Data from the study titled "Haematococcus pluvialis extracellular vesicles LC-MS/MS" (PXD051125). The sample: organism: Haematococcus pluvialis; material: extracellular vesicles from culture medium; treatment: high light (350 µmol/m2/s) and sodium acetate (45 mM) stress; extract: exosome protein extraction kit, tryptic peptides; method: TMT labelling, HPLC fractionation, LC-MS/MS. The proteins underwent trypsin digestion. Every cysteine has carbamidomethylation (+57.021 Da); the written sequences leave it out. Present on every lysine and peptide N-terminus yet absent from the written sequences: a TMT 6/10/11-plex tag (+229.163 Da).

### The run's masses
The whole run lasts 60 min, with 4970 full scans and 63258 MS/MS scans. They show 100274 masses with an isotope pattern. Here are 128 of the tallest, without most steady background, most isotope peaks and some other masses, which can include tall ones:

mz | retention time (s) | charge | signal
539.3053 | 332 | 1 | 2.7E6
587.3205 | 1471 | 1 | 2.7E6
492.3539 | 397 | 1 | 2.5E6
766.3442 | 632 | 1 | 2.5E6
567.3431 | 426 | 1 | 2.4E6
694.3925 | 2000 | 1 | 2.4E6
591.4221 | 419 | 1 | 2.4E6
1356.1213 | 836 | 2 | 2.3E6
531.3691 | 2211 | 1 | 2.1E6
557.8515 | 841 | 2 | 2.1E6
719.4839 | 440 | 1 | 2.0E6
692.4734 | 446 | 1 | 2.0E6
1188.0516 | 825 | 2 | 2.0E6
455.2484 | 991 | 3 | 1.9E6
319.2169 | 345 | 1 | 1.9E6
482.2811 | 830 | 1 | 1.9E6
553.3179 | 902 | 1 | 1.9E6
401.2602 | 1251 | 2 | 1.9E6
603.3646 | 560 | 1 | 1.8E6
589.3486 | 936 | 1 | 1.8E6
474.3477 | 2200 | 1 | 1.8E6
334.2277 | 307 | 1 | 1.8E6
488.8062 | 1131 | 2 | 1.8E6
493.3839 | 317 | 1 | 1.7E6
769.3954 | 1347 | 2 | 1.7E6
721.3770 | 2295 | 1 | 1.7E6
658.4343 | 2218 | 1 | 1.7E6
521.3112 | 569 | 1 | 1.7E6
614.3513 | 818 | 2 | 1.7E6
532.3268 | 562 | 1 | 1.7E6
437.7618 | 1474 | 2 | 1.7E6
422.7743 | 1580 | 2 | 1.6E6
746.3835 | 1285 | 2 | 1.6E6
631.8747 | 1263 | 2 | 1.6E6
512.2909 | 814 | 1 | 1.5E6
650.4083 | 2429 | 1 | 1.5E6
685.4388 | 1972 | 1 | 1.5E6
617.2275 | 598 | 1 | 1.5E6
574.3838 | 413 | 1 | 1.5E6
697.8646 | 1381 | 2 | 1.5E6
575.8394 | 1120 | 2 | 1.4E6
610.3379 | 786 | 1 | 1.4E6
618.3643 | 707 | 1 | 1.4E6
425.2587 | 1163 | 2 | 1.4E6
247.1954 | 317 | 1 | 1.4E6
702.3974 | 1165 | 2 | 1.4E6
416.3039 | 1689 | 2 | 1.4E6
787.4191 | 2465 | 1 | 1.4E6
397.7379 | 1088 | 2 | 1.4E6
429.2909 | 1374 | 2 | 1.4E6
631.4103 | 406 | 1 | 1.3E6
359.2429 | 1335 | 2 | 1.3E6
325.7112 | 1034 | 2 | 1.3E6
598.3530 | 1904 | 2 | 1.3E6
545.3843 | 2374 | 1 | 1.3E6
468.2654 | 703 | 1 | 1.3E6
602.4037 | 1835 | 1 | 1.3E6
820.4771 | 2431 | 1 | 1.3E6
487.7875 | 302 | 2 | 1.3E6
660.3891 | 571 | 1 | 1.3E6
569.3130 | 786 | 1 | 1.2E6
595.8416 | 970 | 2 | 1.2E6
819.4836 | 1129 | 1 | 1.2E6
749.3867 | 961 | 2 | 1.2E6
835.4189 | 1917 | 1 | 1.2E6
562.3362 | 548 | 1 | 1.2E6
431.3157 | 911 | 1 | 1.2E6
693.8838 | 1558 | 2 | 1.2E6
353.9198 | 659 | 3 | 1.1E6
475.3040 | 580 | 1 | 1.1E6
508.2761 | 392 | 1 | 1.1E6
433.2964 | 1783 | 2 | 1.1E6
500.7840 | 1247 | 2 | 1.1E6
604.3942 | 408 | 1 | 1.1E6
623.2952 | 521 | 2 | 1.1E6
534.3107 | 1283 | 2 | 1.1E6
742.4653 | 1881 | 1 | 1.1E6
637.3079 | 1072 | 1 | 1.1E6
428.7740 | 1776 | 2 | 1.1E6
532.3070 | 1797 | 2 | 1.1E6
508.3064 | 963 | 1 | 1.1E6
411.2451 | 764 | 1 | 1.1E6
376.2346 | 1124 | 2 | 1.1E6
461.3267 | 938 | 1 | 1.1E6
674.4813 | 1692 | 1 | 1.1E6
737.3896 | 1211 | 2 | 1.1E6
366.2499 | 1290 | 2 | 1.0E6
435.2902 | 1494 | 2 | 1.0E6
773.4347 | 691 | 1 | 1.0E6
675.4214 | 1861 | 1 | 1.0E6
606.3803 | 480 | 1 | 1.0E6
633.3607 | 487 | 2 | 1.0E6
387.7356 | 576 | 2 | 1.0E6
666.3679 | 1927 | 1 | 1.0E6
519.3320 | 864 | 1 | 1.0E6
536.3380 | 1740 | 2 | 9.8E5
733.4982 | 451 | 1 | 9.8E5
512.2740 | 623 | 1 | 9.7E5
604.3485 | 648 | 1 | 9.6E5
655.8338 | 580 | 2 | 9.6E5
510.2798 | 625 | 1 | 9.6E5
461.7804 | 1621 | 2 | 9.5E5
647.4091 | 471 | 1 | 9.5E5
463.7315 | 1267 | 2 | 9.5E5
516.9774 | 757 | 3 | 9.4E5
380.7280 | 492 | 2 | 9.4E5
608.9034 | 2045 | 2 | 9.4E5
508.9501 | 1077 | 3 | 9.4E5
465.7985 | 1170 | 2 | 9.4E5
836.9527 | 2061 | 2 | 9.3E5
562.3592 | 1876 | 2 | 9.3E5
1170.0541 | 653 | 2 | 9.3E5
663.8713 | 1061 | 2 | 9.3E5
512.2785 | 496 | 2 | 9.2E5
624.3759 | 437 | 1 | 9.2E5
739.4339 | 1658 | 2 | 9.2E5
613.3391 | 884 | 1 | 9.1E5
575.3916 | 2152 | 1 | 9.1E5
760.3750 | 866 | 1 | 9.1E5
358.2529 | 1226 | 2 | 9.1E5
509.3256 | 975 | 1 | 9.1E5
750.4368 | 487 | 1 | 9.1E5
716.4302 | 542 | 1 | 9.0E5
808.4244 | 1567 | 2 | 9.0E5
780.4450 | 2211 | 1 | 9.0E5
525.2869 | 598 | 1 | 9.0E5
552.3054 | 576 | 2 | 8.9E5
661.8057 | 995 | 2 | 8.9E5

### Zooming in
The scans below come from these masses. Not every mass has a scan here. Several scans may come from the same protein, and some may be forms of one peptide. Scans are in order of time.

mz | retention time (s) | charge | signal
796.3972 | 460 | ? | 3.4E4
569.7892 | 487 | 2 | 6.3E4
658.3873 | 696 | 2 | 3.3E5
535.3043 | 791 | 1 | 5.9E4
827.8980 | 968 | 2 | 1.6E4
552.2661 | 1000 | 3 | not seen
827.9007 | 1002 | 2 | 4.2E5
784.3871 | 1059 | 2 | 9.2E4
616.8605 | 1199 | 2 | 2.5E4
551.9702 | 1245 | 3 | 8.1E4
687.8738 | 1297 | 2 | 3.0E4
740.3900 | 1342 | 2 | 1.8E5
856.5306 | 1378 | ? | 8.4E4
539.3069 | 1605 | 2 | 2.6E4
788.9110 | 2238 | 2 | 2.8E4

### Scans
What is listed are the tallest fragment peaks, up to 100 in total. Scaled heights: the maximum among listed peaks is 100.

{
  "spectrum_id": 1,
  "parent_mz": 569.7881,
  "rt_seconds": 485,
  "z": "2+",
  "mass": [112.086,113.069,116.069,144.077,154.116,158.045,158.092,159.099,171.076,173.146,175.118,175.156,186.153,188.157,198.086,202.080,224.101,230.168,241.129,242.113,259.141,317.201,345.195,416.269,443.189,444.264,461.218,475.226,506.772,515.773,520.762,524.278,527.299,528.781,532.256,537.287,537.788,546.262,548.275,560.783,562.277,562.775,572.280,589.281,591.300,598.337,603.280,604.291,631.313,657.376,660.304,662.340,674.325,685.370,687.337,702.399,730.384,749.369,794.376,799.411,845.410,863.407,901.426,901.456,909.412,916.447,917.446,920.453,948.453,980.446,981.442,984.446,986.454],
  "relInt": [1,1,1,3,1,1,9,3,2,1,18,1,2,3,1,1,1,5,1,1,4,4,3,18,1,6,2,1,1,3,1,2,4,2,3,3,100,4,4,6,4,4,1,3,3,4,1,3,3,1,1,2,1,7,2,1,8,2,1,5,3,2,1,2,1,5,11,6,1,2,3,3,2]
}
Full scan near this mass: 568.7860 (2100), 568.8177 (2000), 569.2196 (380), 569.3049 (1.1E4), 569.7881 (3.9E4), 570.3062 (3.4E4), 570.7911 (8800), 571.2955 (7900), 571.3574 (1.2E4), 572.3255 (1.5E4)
Ion assignments: 175.118 -> y1, 548.275 -> y5, 794.376 -> y7, 345.195 -> b1, 444.264 -> b2, 591.300 -> b3, 662.340 -> b4, 749.369 -> b5, 863.407 -> b6, 158.092 -> y1-NH3, 259.141 -> y2-NH3, 631.313 -> y6-CH4SO, 730.384 -> y7-CH4SO, 527.299 -> b3-CH4SO, 598.337 -> b4-CH4SO, 685.370 -> b5-CH4SO, 799.411 -> b6-CH4SO, 317.201 -> a1, 416.269 -> a2, 537.788 -> p-CH4SO++, 560.783 -> p-H2O++, 112.086 -> imm. R-NH3, 230.168 -> intact tag
Plausible peptides:
- DVM(+15.99)ASNTR [90%]
From: Chloride channel protein (HaLaN_21472, A0A699ZYL7, Haematococcus lacustris)

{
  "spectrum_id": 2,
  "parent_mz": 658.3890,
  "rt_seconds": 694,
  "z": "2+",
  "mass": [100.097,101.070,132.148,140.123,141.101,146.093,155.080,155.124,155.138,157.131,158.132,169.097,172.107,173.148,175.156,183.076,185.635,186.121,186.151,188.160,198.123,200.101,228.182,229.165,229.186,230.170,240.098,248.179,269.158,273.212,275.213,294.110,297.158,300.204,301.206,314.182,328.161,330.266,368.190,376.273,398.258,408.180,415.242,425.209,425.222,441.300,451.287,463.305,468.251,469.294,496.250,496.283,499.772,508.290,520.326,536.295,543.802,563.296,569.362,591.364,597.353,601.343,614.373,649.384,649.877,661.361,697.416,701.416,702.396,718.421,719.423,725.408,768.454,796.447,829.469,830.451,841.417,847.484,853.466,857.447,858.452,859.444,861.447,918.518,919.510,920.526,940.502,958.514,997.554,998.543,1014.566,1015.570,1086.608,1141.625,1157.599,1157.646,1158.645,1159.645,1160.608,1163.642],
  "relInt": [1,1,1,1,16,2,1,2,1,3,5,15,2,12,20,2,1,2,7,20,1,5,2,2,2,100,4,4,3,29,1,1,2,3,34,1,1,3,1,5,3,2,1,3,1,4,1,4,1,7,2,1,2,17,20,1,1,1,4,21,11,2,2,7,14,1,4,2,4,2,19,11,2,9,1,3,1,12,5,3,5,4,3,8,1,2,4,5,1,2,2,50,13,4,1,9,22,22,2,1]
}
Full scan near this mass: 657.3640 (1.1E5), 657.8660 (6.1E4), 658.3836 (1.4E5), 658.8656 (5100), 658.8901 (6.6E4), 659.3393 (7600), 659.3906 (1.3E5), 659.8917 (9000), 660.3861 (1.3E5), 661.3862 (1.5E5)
Ion assignments: 376.273 -> y1, 463.305 -> y2, 520.326 -> y3, 591.364 -> y4, 719.423 -> y5, 847.484 -> y6, 918.518 -> y7, 1015.570 -> y8, 508.290 -> y8++, 301.206 -> b1, 398.258 -> b2, 469.294 -> b3, 597.353 -> b4, 725.408 -> b5, 796.447 -> b6, 853.466 -> b7, 940.502 -> b8, 701.416 -> y5-H2O, 702.396 -> y5-NH3, 829.469 -> y6-H2O, 830.451 -> y6-NH3, 415.242 -> y6-H2O++, 997.554 -> y8-H2O, 998.543 -> y8-NH3, 499.772 -> y8-NH3++, 451.287 -> b3-H2O, 273.212 -> a1, 441.300 -> a3, 569.362 -> a4, 697.416 -> a5, 768.454 -> a6, 649.384 -> p-H2O++, 649.877 -> p-NH3++, 141.101 -> int. PA-CO, 169.097 -> int. PA, 172.107 -> int. AQ-CO, 200.101 -> int. AQ, 328.161 -> int. AQQ, 425.209 -> int. PAQQ, 496.250 -> int. PAQQA, 101.070 -> imm. Q, 230.170 -> intact tag
Plausible peptides:
- APAQQAGSK [99%]
From: Uncharacterized protein (HaLaN_16821, A0A699ZB09, Haematococcus lacustris)

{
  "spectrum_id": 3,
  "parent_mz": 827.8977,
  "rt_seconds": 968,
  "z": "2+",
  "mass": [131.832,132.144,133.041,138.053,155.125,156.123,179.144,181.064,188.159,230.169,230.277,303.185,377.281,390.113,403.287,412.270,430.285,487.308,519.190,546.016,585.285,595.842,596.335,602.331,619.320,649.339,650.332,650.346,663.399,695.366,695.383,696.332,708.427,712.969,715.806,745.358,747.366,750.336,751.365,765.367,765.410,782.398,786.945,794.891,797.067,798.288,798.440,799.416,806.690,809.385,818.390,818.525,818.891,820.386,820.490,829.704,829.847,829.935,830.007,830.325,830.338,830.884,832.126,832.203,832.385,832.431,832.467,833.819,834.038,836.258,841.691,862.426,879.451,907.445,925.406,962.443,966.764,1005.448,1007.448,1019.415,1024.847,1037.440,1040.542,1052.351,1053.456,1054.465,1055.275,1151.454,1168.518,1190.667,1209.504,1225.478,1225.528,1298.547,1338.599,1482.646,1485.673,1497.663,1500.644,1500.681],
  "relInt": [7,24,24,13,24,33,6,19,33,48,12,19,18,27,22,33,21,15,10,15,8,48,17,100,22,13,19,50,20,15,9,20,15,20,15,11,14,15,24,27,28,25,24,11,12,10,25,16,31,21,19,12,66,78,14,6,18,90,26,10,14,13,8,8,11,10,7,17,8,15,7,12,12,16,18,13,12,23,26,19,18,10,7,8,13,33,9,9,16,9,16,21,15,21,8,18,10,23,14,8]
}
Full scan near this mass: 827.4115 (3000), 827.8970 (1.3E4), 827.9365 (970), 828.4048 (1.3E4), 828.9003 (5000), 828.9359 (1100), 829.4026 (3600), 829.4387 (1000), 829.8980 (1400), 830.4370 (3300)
Ion assignments: 650.346 -> y3, 765.367 -> y4, 925.406 -> y5, 1053.456 -> y6, 1225.528 -> y8, 1338.599 -> y9, 430.285 -> b2, 487.308 -> b3, 602.331 -> b4, 1005.448 -> b7, 747.366 -> y4-H2O, 1151.454 -> y7-NH3, 412.270 -> b2-H2O, 818.891 -> p-H2O++, 133.041 -> imm. C(cam), 230.169 -> intact tag
Plausible peptides:
- SLGDQCDNCK [99%]
From: Uncharacterized protein (HaLaN_16821, A0A699ZB09, Haematococcus lacustris)

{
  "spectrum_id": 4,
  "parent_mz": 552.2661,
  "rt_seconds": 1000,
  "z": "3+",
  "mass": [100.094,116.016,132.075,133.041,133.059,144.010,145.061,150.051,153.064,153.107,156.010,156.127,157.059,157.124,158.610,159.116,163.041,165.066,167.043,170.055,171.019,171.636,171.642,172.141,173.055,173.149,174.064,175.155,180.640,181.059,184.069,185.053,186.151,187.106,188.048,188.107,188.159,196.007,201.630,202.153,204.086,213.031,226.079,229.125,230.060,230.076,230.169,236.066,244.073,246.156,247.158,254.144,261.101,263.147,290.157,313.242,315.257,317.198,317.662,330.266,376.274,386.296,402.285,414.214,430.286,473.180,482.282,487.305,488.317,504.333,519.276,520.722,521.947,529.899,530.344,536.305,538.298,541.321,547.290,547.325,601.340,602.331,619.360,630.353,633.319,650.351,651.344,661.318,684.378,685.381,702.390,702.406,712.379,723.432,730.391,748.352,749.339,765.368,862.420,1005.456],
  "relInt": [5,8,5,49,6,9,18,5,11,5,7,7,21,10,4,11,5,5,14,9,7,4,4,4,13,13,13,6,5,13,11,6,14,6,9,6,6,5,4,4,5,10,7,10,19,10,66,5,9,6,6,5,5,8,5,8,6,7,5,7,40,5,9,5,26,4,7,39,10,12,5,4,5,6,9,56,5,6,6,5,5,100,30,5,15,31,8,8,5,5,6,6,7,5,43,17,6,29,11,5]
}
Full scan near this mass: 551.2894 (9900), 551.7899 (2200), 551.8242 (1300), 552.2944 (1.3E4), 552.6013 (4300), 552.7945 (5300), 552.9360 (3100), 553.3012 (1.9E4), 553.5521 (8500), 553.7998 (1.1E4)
The same neutral mass as scan 3, at another charge. Shared peaks include that scan's b2, b3, b4, b7, y3 and y4.
Ion assignments: 376.274 -> y1, 536.305 -> y2, 650.351 -> y3, 765.368 -> y4, 317.198 -> b1, 430.286 -> b2, 487.305 -> b3, 602.331 -> b4, 730.391 -> b5, 1005.456 -> b7, 519.276 -> y2-NH3, 633.319 -> y3-NH3, 748.352 -> y4-NH3, 712.379 -> b5-H2O, 402.285 -> a2, 702.390 -> a5, 133.041 -> imm. C(cam), 230.169 -> intact tag
Plausible peptides:
- SLGDQCDNCK [99%]
From: Uncharacterized protein (HaLaN_16821, A0A699ZB09, Haematococcus lacustris)

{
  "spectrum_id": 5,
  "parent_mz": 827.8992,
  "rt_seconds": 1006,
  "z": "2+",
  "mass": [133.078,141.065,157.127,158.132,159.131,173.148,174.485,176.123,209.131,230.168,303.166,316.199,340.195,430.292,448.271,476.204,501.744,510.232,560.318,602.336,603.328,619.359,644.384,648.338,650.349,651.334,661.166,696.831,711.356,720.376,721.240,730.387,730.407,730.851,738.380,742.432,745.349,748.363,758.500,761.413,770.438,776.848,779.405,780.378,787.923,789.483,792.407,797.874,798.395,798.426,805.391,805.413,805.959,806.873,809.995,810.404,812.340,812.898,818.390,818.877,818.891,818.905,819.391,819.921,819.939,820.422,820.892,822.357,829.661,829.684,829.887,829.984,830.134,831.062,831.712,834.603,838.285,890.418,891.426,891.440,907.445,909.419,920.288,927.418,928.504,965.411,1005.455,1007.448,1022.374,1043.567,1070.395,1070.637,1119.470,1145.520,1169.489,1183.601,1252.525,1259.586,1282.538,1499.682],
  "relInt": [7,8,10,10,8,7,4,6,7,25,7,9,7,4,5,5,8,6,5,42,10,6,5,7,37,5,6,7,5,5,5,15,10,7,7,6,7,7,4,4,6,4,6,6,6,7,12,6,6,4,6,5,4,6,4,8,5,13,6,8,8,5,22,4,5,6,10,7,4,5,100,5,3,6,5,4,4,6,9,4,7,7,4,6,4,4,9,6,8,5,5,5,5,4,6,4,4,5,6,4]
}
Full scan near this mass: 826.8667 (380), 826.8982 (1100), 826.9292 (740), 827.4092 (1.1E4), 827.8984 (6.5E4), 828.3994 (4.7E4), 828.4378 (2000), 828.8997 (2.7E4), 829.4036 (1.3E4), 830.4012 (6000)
Same precursor as scan 3. Shared peaks include that scan's b2, b4, b7 and y3.
Ion assignments: 650.349 -> y3, 430.292 -> b2, 602.336 -> b4, 730.387 -> b5, 890.418 -> b6, 1005.455 -> b7, 748.363 -> y4-NH3, 818.891 -> p-H2O++, 819.391 -> p-NH3++
Plausible peptides:
- SLGDQCDNCK [95%]
From: Uncharacterized protein (HaLaN_16821, A0A699ZB09, Haematococcus lacustris)

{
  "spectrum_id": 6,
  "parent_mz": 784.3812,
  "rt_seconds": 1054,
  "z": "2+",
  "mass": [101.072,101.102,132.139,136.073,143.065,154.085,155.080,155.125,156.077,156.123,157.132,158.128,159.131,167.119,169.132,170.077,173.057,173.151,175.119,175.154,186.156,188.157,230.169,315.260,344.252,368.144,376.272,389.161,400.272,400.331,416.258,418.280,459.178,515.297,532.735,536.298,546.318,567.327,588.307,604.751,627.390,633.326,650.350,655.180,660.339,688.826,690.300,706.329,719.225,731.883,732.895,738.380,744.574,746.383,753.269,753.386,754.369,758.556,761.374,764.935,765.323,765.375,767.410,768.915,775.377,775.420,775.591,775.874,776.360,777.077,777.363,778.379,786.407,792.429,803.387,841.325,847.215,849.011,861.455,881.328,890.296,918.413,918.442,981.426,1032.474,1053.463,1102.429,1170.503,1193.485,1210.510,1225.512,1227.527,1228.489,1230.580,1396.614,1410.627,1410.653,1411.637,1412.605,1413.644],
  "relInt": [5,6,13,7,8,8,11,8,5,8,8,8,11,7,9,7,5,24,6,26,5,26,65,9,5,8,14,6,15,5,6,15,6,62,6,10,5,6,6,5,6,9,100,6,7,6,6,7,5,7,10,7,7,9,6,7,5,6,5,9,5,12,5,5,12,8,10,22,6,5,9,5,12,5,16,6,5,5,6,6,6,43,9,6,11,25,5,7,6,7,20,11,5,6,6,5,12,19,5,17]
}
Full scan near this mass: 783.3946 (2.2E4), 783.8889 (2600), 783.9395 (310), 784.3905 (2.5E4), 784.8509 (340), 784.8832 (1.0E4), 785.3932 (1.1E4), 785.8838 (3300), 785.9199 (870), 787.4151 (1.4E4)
Relative to scan 4, this peptide measures about 87.03 Da lighter. Shared peaks include scan 4's y1, y2, y3 and y4. Moved by the same mass: scan 4's b3 to 400.272 (b2 here), b4 to 515.297 (b3 here), b7 to 918.413 (b6 here).
Ion assignments: 376.272 -> y1, 536.298 -> y2, 650.350 -> y3, 765.375 -> y4, 1053.463 -> y6, 1225.512 -> y8, 400.272 -> b2, 515.297 -> b3, 803.387 -> b5, 918.413 -> b6, 1032.474 -> b7, 633.326 -> y3-NH3, 604.751 -> y8-NH3++, 315.260 -> a1, 775.377 -> p-H2O++, 775.874 -> p-NH3++, 101.072 -> imm. Q, 230.169 -> intact tag
Plausible peptides:
- LGDQCDNCK [99%]
From: Uncharacterized protein (HaLaN_16821, A0A699ZB09, Haematococcus lacustris)

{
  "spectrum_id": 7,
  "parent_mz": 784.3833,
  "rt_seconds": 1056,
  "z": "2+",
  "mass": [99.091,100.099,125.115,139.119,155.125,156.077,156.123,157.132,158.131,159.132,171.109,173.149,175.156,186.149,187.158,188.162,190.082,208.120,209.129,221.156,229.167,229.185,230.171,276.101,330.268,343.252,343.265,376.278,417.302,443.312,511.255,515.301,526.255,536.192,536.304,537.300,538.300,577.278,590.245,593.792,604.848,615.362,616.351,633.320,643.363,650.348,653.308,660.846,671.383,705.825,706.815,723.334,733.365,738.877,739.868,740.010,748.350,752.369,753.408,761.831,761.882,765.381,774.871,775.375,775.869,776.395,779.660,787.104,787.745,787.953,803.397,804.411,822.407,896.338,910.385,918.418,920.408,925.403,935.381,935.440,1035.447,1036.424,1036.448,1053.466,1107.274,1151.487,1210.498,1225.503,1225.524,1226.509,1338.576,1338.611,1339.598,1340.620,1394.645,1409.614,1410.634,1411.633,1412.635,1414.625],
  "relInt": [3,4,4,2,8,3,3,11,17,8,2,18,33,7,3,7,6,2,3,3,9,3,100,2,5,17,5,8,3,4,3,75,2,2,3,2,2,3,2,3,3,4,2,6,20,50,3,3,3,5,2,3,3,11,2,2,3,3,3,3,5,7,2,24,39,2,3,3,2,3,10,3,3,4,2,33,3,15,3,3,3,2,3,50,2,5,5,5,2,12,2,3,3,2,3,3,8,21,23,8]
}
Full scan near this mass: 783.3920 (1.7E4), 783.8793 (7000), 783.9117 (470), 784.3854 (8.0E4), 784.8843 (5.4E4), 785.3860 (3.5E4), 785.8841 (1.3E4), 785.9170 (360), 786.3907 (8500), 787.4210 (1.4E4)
The same precursor as scan 6 and at about the same time. Shared peaks include that scan's b5, b6, y1, y2, y3, y4, y6 and y8.
Ion assignments: 376.278 -> y1, 536.304 -> y2, 650.348 -> y3, 765.381 -> y4, 925.403 -> y5, 1053.466 -> y6, 1225.524 -> y8, 343.252 -> b1, 515.301 -> b3, 643.363 -> b4, 803.397 -> b5, 918.418 -> b6, 633.320 -> y3-NH3, 748.350 -> y4-NH3, 1035.447 -> y6-H2O, 1036.448 -> y6-NH3, 1151.487 -> y7-NH3, 615.362 -> a4, 775.375 -> p-H2O++, 775.869 -> p-NH3++, 230.171 -> intact tag
Plausible peptides:
- LGDQCDNCK [99%]
From: Uncharacterized protein (HaLaN_16821, A0A699ZB09, Haematococcus lacustris)

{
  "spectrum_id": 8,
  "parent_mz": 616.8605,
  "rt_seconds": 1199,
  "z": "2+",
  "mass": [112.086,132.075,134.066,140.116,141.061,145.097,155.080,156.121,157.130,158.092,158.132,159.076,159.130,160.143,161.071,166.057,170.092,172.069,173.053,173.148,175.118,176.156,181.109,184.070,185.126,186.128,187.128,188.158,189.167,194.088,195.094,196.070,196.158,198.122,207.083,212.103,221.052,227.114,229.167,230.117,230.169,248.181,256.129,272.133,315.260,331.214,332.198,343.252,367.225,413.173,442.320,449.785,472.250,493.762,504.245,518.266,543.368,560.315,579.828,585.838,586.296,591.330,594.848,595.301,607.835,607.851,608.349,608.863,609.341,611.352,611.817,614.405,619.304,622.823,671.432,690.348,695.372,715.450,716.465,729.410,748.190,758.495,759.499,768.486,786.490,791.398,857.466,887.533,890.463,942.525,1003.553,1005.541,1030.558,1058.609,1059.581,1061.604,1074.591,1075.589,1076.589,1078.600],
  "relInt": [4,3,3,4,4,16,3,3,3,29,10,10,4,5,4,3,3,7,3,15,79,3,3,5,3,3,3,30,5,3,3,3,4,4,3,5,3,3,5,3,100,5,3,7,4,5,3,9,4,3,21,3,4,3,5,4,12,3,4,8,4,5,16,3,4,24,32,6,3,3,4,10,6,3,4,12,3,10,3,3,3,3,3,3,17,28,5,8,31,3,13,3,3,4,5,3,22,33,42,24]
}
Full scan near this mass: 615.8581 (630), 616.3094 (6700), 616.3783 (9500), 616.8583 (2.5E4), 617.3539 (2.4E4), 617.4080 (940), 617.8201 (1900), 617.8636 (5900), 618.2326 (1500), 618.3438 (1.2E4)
Ion assignments: 175.118 -> y1, 518.266 -> y5, 690.348 -> y7, 791.398 -> y8, 890.463 -> y9, 343.252 -> b1, 442.320 -> b2, 543.368 -> b3, 614.405 -> b4, 715.450 -> b5, 786.490 -> b6, 887.533 -> b7, 1058.609 -> b9, 158.092 -> y1-NH3, 272.133 -> y2-NH3, 315.260 -> a1, 758.495 -> a6, 607.851 -> p-H2O++, 608.349 -> p-NH3++, 112.086 -> imm. R-NH3, 230.169 -> intact tag
Plausible peptides:
- LVTATATGNR [99%]
From: PsbP domain-containing protein (HaLaN_31923, A0A6A0AJB6, Haematococcus lacustris)

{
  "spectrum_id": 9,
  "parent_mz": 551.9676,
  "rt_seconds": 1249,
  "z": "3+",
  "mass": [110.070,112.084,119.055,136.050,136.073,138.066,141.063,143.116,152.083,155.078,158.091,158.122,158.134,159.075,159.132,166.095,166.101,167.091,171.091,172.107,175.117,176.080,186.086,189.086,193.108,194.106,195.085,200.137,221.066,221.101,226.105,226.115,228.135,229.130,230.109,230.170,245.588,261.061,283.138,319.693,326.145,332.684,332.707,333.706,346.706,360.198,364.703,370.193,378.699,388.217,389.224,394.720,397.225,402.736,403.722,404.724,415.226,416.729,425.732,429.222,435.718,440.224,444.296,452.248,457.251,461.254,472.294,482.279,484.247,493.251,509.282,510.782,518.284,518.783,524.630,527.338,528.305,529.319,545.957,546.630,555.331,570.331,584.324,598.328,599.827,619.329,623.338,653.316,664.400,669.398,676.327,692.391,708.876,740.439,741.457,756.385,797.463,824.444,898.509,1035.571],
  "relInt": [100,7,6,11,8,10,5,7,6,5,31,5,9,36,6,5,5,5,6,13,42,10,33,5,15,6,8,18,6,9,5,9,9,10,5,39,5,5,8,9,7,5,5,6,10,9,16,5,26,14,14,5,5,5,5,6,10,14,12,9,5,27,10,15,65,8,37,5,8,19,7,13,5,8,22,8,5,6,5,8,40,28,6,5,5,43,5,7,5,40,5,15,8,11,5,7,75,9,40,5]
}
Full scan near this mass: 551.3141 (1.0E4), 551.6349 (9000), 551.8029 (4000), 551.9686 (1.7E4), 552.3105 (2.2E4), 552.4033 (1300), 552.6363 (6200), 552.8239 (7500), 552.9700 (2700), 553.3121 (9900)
Ion assignments: 175.117 -> y1, 360.198 -> y3, 457.251 -> y4, 229.130 -> y4++, 570.331 -> y5, 669.398 -> y6, 740.439 -> y7, 797.463 -> y8, 898.509 -> y9, 1035.571 -> y10, 518.284 -> y10++, 472.294 -> b2, 619.329 -> b3, 756.385 -> b4, 378.699 -> b4++, 429.222 -> b5++, 493.251 -> b7++, 158.091 -> y1-NH3, 440.224 -> y4-NH3, 509.282 -> y10-H2O++, 555.331 -> b3-CH4SO, 692.391 -> b4-CH4SO, 484.247 -> b7-H2O++, 444.296 -> a2, 545.957 -> p-H2O+++, 159.075 -> int. TG, 186.086 -> int. GQ, 228.135 -> int. GAV, 283.138 -> int. PGQ, 110.070 -> imm. H, 230.170 -> intact tag
Plausible peptides:
- IEM(+15.99)HTGAVLPGQR [99%]
From: adenine phosphoribosyltransferase (HaLaN_14887, A0A699ZH58, Haematococcus lacustris)

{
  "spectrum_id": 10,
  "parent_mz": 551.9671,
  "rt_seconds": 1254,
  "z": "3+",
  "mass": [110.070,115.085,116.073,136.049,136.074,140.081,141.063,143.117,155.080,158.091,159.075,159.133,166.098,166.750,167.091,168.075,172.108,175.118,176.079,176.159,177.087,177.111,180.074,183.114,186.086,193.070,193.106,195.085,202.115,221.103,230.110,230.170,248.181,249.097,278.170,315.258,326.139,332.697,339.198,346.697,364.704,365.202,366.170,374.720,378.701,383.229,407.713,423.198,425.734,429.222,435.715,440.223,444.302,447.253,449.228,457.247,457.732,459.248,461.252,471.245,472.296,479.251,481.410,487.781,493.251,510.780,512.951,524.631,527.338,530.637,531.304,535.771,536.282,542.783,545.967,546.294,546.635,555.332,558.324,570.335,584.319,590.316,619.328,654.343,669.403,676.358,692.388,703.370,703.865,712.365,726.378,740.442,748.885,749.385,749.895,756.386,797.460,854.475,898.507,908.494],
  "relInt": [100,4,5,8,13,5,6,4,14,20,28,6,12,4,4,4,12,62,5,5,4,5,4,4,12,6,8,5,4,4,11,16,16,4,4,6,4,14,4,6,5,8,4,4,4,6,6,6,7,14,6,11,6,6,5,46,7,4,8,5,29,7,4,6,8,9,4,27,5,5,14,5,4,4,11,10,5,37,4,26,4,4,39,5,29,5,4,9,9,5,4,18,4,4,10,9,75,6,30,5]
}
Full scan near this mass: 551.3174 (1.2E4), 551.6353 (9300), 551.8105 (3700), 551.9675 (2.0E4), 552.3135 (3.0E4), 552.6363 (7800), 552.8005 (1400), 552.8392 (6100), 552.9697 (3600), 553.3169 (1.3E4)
The same precursor as scan 9 and at about the same time. Shared peaks include scan 9's b7++, y1, y4, y5, y6, y7, y8 and y9.
Ion assignments: 175.118 -> y1, 457.247 -> y4, 570.335 -> y5, 669.403 -> y6, 740.442 -> y7, 797.460 -> y8, 898.507 -> y9, 472.296 -> b2, 619.328 -> b3, 756.386 -> b4, 378.701 -> b4++, 429.222 -> b5++, 457.732 -> b6++, 493.251 -> b7++, 542.783 -> b8++, 676.358 -> b11++, 158.091 -> y1-NH3, 440.223 -> y4-NH3, 555.332 -> b3-CH4SO, 692.388 -> b4-CH4SO, 590.316 -> b9-H2O++, 315.258 -> a1, 444.302 -> a2, 530.637 -> p-CH4SO+++, 545.967 -> p-H2O+++, 546.294 -> p-NH3+++, 155.080 -> int. PG, 159.075 -> int. TG, 186.086 -> int. GQ, 110.070 -> imm. H, 230.170 -> intact tag
Plausible peptides:
- IEM(+15.99)HTGAVLPGQR [99%]
From: adenine phosphoribosyltransferase (HaLaN_14887, A0A699ZH58, Haematococcus lacustris)

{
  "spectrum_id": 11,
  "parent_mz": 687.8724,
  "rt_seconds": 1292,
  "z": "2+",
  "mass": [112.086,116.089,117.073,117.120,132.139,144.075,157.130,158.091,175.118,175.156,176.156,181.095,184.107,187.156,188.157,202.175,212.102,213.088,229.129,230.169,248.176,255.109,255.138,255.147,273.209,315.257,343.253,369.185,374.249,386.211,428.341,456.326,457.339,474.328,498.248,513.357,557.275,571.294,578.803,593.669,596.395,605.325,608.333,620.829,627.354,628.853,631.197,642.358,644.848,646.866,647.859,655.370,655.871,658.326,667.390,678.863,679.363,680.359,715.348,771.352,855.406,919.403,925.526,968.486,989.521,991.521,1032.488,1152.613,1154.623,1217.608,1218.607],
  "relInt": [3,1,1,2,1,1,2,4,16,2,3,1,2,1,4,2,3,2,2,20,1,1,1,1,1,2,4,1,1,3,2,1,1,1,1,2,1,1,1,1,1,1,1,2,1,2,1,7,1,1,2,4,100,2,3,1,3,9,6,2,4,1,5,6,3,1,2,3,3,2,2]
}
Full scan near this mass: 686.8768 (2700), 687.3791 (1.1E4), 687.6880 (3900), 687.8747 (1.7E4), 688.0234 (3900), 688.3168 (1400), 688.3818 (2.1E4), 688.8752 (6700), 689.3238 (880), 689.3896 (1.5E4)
Ion assignments: 175.118 -> y1, 386.211 -> y3, 571.294 -> y5, 658.326 -> y6, 715.348 -> y7, 919.403 -> y9, 1032.488 -> y10, 343.253 -> b1, 513.357 -> b3, 989.521 -> b8, 158.091 -> y1-NH3, 369.185 -> y3-NH3, 855.406 -> y9-CH4SO, 968.486 -> y10-CH4SO, 596.395 -> b4-CH4SO, 925.526 -> b8-CH4SO, 315.257 -> a1, 428.341 -> a2, 655.871 -> p-CH4SO++, 678.863 -> p-H2O++, 679.363 -> p-NH3++, 112.086 -> imm. R-NH3, 230.169 -> intact tag
Plausible peptides:
- LLGM(+15.99)GSGQPNR [99%]
From: MGS domain-containing protein (HaLaN_10828, A0A699Z5V4, Haematococcus lacustris)

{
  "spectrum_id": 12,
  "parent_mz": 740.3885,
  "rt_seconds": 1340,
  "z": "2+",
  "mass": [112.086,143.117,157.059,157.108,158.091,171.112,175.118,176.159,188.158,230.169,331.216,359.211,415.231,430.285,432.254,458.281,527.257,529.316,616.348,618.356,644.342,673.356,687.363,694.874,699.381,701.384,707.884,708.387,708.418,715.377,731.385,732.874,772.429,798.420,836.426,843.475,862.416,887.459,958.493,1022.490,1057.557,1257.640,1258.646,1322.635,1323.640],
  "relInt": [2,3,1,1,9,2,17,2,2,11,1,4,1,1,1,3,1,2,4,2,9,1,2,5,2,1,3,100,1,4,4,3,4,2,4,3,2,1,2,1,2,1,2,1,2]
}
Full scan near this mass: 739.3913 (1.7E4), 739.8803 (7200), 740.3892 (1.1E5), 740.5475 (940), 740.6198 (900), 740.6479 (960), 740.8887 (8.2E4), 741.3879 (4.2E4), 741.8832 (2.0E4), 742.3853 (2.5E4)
Ion assignments: 175.118 -> y1, 432.254 -> y4, 618.356 -> y6, 836.426 -> y8, 1022.490 -> y10, 359.211 -> b1, 458.281 -> b2, 529.316 -> b3, 644.342 -> b4, 715.377 -> b5, 862.416 -> b6, 157.108 -> y1-H2O, 158.091 -> y1-NH3, 415.231 -> y4-NH3, 772.429 -> y8-CH4SO, 887.459 -> y9-CH4SO, 958.493 -> y10-CH4SO, 1057.557 -> y11-CH4SO, 798.420 -> b6-CH4SO, 331.216 -> a1, 430.285 -> a2, 616.348 -> a4, 708.387 -> p-CH4SO++, 731.385 -> p-H2O++, 112.086 -> imm. R-NH3, 230.169 -> intact tag
Plausible peptides:
- EVADAM(+15.99)VSSGLR [99%]
From: Alpha-galactosidase (HaLaN_16849, A0A699ZJS6, Haematococcus lacustris)

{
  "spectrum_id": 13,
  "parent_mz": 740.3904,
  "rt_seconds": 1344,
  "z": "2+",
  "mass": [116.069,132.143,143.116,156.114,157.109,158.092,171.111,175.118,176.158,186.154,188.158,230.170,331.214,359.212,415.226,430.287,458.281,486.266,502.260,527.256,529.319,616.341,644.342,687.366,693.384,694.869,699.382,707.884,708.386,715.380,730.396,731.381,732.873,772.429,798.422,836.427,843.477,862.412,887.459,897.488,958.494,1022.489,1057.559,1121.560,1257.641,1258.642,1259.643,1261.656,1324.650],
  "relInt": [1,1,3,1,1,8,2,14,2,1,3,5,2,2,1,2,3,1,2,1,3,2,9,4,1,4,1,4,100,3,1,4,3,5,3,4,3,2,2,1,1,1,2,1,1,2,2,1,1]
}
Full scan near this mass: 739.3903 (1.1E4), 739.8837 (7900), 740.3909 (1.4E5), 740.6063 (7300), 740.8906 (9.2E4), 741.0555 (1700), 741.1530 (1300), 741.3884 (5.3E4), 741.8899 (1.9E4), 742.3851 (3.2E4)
Same precursor as scan 12 and at about the same time. Shared peaks include scan 12's b2, b3, b4, b5, b6, y1, y8 and y10.
Ion assignments: 175.118 -> y1, 836.427 -> y8, 1022.489 -> y10, 1121.560 -> y11, 359.212 -> b1, 458.281 -> b2, 529.319 -> b3, 644.342 -> b4, 715.380 -> b5, 862.412 -> b6, 157.109 -> y1-H2O, 158.092 -> y1-NH3, 415.226 -> y4-NH3, 502.260 -> y5-NH3, 772.429 -> y8-CH4SO, 887.459 -> y9-CH4SO, 958.494 -> y10-CH4SO, 1057.559 -> y11-CH4SO, 798.422 -> b6-CH4SO, 897.488 -> b7-CH4SO, 331.214 -> a1, 430.287 -> a2, 708.386 -> p-CH4SO++, 731.381 -> p-H2O++, 230.170 -> intact tag
Plausible peptides:
- EVADAM(+15.99)VSSGLR [99%]
From: Alpha-galactosidase (HaLaN_16849, A0A699ZJS6, Haematococcus lacustris)

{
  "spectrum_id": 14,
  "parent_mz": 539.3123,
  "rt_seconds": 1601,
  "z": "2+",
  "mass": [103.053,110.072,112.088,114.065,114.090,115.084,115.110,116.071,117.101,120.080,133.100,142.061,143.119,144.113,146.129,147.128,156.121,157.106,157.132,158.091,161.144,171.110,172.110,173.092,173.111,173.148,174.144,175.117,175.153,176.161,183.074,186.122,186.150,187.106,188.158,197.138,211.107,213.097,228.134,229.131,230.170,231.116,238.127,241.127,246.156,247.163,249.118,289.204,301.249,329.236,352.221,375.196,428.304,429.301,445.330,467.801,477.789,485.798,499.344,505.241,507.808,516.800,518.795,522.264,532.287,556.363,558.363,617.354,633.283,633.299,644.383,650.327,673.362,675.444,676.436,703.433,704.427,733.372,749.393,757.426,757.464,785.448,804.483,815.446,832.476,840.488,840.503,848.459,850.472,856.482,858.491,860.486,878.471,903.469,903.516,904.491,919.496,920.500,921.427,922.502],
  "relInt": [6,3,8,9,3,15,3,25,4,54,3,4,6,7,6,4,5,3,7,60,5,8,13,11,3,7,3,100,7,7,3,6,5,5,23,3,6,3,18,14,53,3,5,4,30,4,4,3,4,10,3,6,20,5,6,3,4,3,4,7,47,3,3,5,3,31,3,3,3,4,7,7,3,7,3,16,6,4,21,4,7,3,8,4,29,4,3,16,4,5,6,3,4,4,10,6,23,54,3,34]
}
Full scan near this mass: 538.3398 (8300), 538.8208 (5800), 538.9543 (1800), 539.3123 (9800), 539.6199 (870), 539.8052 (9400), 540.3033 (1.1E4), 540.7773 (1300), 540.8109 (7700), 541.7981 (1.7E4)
Ion assignments: 175.117 -> y1, 246.156 -> y2, 375.196 -> y3, 522.264 -> y4, 650.327 -> y6, 749.393 -> y7, 329.236 -> b1, 428.304 -> b2, 499.344 -> b3, 556.363 -> b4, 703.433 -> b5, 832.476 -> b6, 903.516 -> b7, 158.091 -> y1-NH3, 229.131 -> y2-NH3, 505.241 -> y4-NH3, 633.299 -> y6-NH3, 301.249 -> a1, 804.483 -> a6, 228.134 -> int. VAG, 112.088 -> imm. R-NH3, 120.080 -> imm. F, 230.170 -> intact tag
Plausible peptides:
- VVAGFEAR [99%]
From: adenine phosphoribosyltransferase (HaLaN_14887, A0A699ZH58, Haematococcus lacustris)

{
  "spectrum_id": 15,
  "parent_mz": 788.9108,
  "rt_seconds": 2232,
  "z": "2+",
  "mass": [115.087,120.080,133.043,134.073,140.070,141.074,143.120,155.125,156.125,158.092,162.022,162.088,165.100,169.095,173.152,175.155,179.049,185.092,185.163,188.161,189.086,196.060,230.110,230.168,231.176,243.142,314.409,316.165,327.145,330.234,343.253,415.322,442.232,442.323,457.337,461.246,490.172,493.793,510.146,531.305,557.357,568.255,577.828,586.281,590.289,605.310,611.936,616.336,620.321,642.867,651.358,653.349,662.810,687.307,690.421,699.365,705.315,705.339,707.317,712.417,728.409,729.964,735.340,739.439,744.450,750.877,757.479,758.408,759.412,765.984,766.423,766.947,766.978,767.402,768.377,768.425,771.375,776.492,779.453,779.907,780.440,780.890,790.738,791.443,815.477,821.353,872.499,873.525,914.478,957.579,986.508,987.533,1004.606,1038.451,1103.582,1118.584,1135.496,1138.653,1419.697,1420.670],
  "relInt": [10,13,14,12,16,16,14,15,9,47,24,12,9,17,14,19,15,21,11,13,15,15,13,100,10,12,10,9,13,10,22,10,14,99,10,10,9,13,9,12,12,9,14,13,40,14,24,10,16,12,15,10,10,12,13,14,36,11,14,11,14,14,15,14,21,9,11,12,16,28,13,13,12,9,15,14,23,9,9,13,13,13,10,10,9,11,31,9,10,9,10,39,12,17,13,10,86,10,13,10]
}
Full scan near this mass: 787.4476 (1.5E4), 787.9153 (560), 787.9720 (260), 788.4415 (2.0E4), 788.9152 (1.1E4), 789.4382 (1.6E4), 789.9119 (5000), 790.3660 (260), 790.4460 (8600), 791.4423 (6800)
Ion assignments: 461.246 -> y4, 590.289 -> y5, 705.315 -> y6, 1038.451 -> y9, 1135.496 -> y10, 568.255 -> y10++, 343.253 -> b1, 442.323 -> b2, 757.479 -> b5, 872.499 -> b6, 987.533 -> b7, 158.092 -> y1-NH3, 687.307 -> y6-H2O, 779.907 -> p-H2O++, 316.165 -> int. PFA, 120.080 -> imm. F, 230.168 -> intact tag
Plausible peptides:
- LVPFADDEGTQR [99%]
From: Trafficking protein particle complex subunit 6B (HaLaN_01225, A0A699YU72, Haematococcus lacustris)

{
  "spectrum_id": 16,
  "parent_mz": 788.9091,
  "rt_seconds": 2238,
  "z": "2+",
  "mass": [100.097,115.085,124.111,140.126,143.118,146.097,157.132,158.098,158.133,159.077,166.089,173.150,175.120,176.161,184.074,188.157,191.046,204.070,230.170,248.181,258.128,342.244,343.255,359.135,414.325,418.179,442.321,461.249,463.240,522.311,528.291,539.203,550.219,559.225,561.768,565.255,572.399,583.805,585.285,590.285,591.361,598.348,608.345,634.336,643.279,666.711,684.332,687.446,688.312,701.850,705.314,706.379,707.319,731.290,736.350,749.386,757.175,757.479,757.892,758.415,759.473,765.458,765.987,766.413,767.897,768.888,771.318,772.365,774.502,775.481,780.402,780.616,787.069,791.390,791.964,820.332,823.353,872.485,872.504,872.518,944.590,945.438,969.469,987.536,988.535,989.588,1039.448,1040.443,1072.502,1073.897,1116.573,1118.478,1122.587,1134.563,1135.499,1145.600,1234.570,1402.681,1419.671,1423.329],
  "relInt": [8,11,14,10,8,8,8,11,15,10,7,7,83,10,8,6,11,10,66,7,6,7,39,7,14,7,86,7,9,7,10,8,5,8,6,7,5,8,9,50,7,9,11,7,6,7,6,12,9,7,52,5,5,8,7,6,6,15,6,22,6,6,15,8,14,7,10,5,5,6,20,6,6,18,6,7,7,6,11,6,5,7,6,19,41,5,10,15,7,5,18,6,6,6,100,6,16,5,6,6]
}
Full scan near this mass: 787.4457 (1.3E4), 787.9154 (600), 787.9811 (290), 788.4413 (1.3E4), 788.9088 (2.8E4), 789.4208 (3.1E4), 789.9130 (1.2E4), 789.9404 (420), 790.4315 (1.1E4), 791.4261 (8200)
Same precursor as scan 15 and at about the same time. The peaks in common include scan 15's b2, b5, b6, b7, y4, y5, y6 and y10.
Ion assignments: 175.120 -> y1, 461.249 -> y4, 590.285 -> y5, 705.314 -> y6, 820.332 -> y7, 1135.499 -> y10, 1234.570 -> y11, 343.255 -> b1, 442.321 -> b2, 757.479 -> b5, 872.504 -> b6, 987.536 -> b7, 1116.573 -> b8, 1402.681 -> b11, 1118.478 -> y10-NH3, 414.325 -> a2, 780.402 -> p-NH3++, 159.077 -> int. GT, 230.170 -> intact tag
Plausible peptides:
- LVPFADDEGTQR [99%]
From: Trafficking protein particle complex subunit 6B (HaLaN_01225, A0A699YU72, Haematococcus lacustris)

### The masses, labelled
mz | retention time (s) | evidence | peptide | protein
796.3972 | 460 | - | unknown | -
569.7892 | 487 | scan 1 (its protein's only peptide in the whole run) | DVM(+15.99)ASNTR | Chloride channel protein (A0A699ZYL7) (rests on one peptide)
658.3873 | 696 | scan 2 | APAQQAGSK | Uncharacterized protein (A0A699ZB09)
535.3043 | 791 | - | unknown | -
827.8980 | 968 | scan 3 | SLGDQCDNCK | Uncharacterized protein (A0A699ZB09)
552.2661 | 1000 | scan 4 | SLGDQCDNCK | Uncharacterized protein (A0A699ZB09)
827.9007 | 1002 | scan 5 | SLGDQCDNCK | Uncharacterized protein (A0A699ZB09)
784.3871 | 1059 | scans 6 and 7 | LGDQCDNCK | Uncharacterized protein (A0A699ZB09)
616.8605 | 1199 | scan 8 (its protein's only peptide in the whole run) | LVTATATGNR | PsbP domain-containing protein (A0A6A0AJB6) (rests on one peptide)
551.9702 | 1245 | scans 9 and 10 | IEM(+15.99)HTGAVLPGQR | adenine phosphoribosyltransferase (A0A699ZH58)
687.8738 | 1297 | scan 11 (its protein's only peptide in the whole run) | LLGM(+15.99)GSGQPNR | MGS domain-containing protein (A0A699Z5V4) (rests on one peptide)
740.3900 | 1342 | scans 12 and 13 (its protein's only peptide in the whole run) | EVADAM(+15.99)VSSGLR | Alpha-galactosidase (A0A699ZJS6) (rests on one peptide)
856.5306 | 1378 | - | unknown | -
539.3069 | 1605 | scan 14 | VVAGFEAR | adenine phosphoribosyltransferase (A0A699ZH58)
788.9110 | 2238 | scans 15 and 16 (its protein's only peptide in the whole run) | LVPFADDEGTQR | Trafficking protein particle complex subunit 6B (A0A699YU72) (rests on one peptide)

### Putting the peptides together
- Scans 2, 3, 4, 5, 6 and 7: 3 peptides of Uncharacterized protein (HaLaN_16821, A0A699ZB09, Haematococcus lacustris). These scans cover residues 65-73 and 100-109 of its 116 residues.
- Scans 9, 10 and 14: 2 peptides of adenine phosphoribosyltransferase (HaLaN_14887, A0A699ZH58, Haematococcus lacustris). These scans cover residues 39-46 and 89-101 of its 159 residues.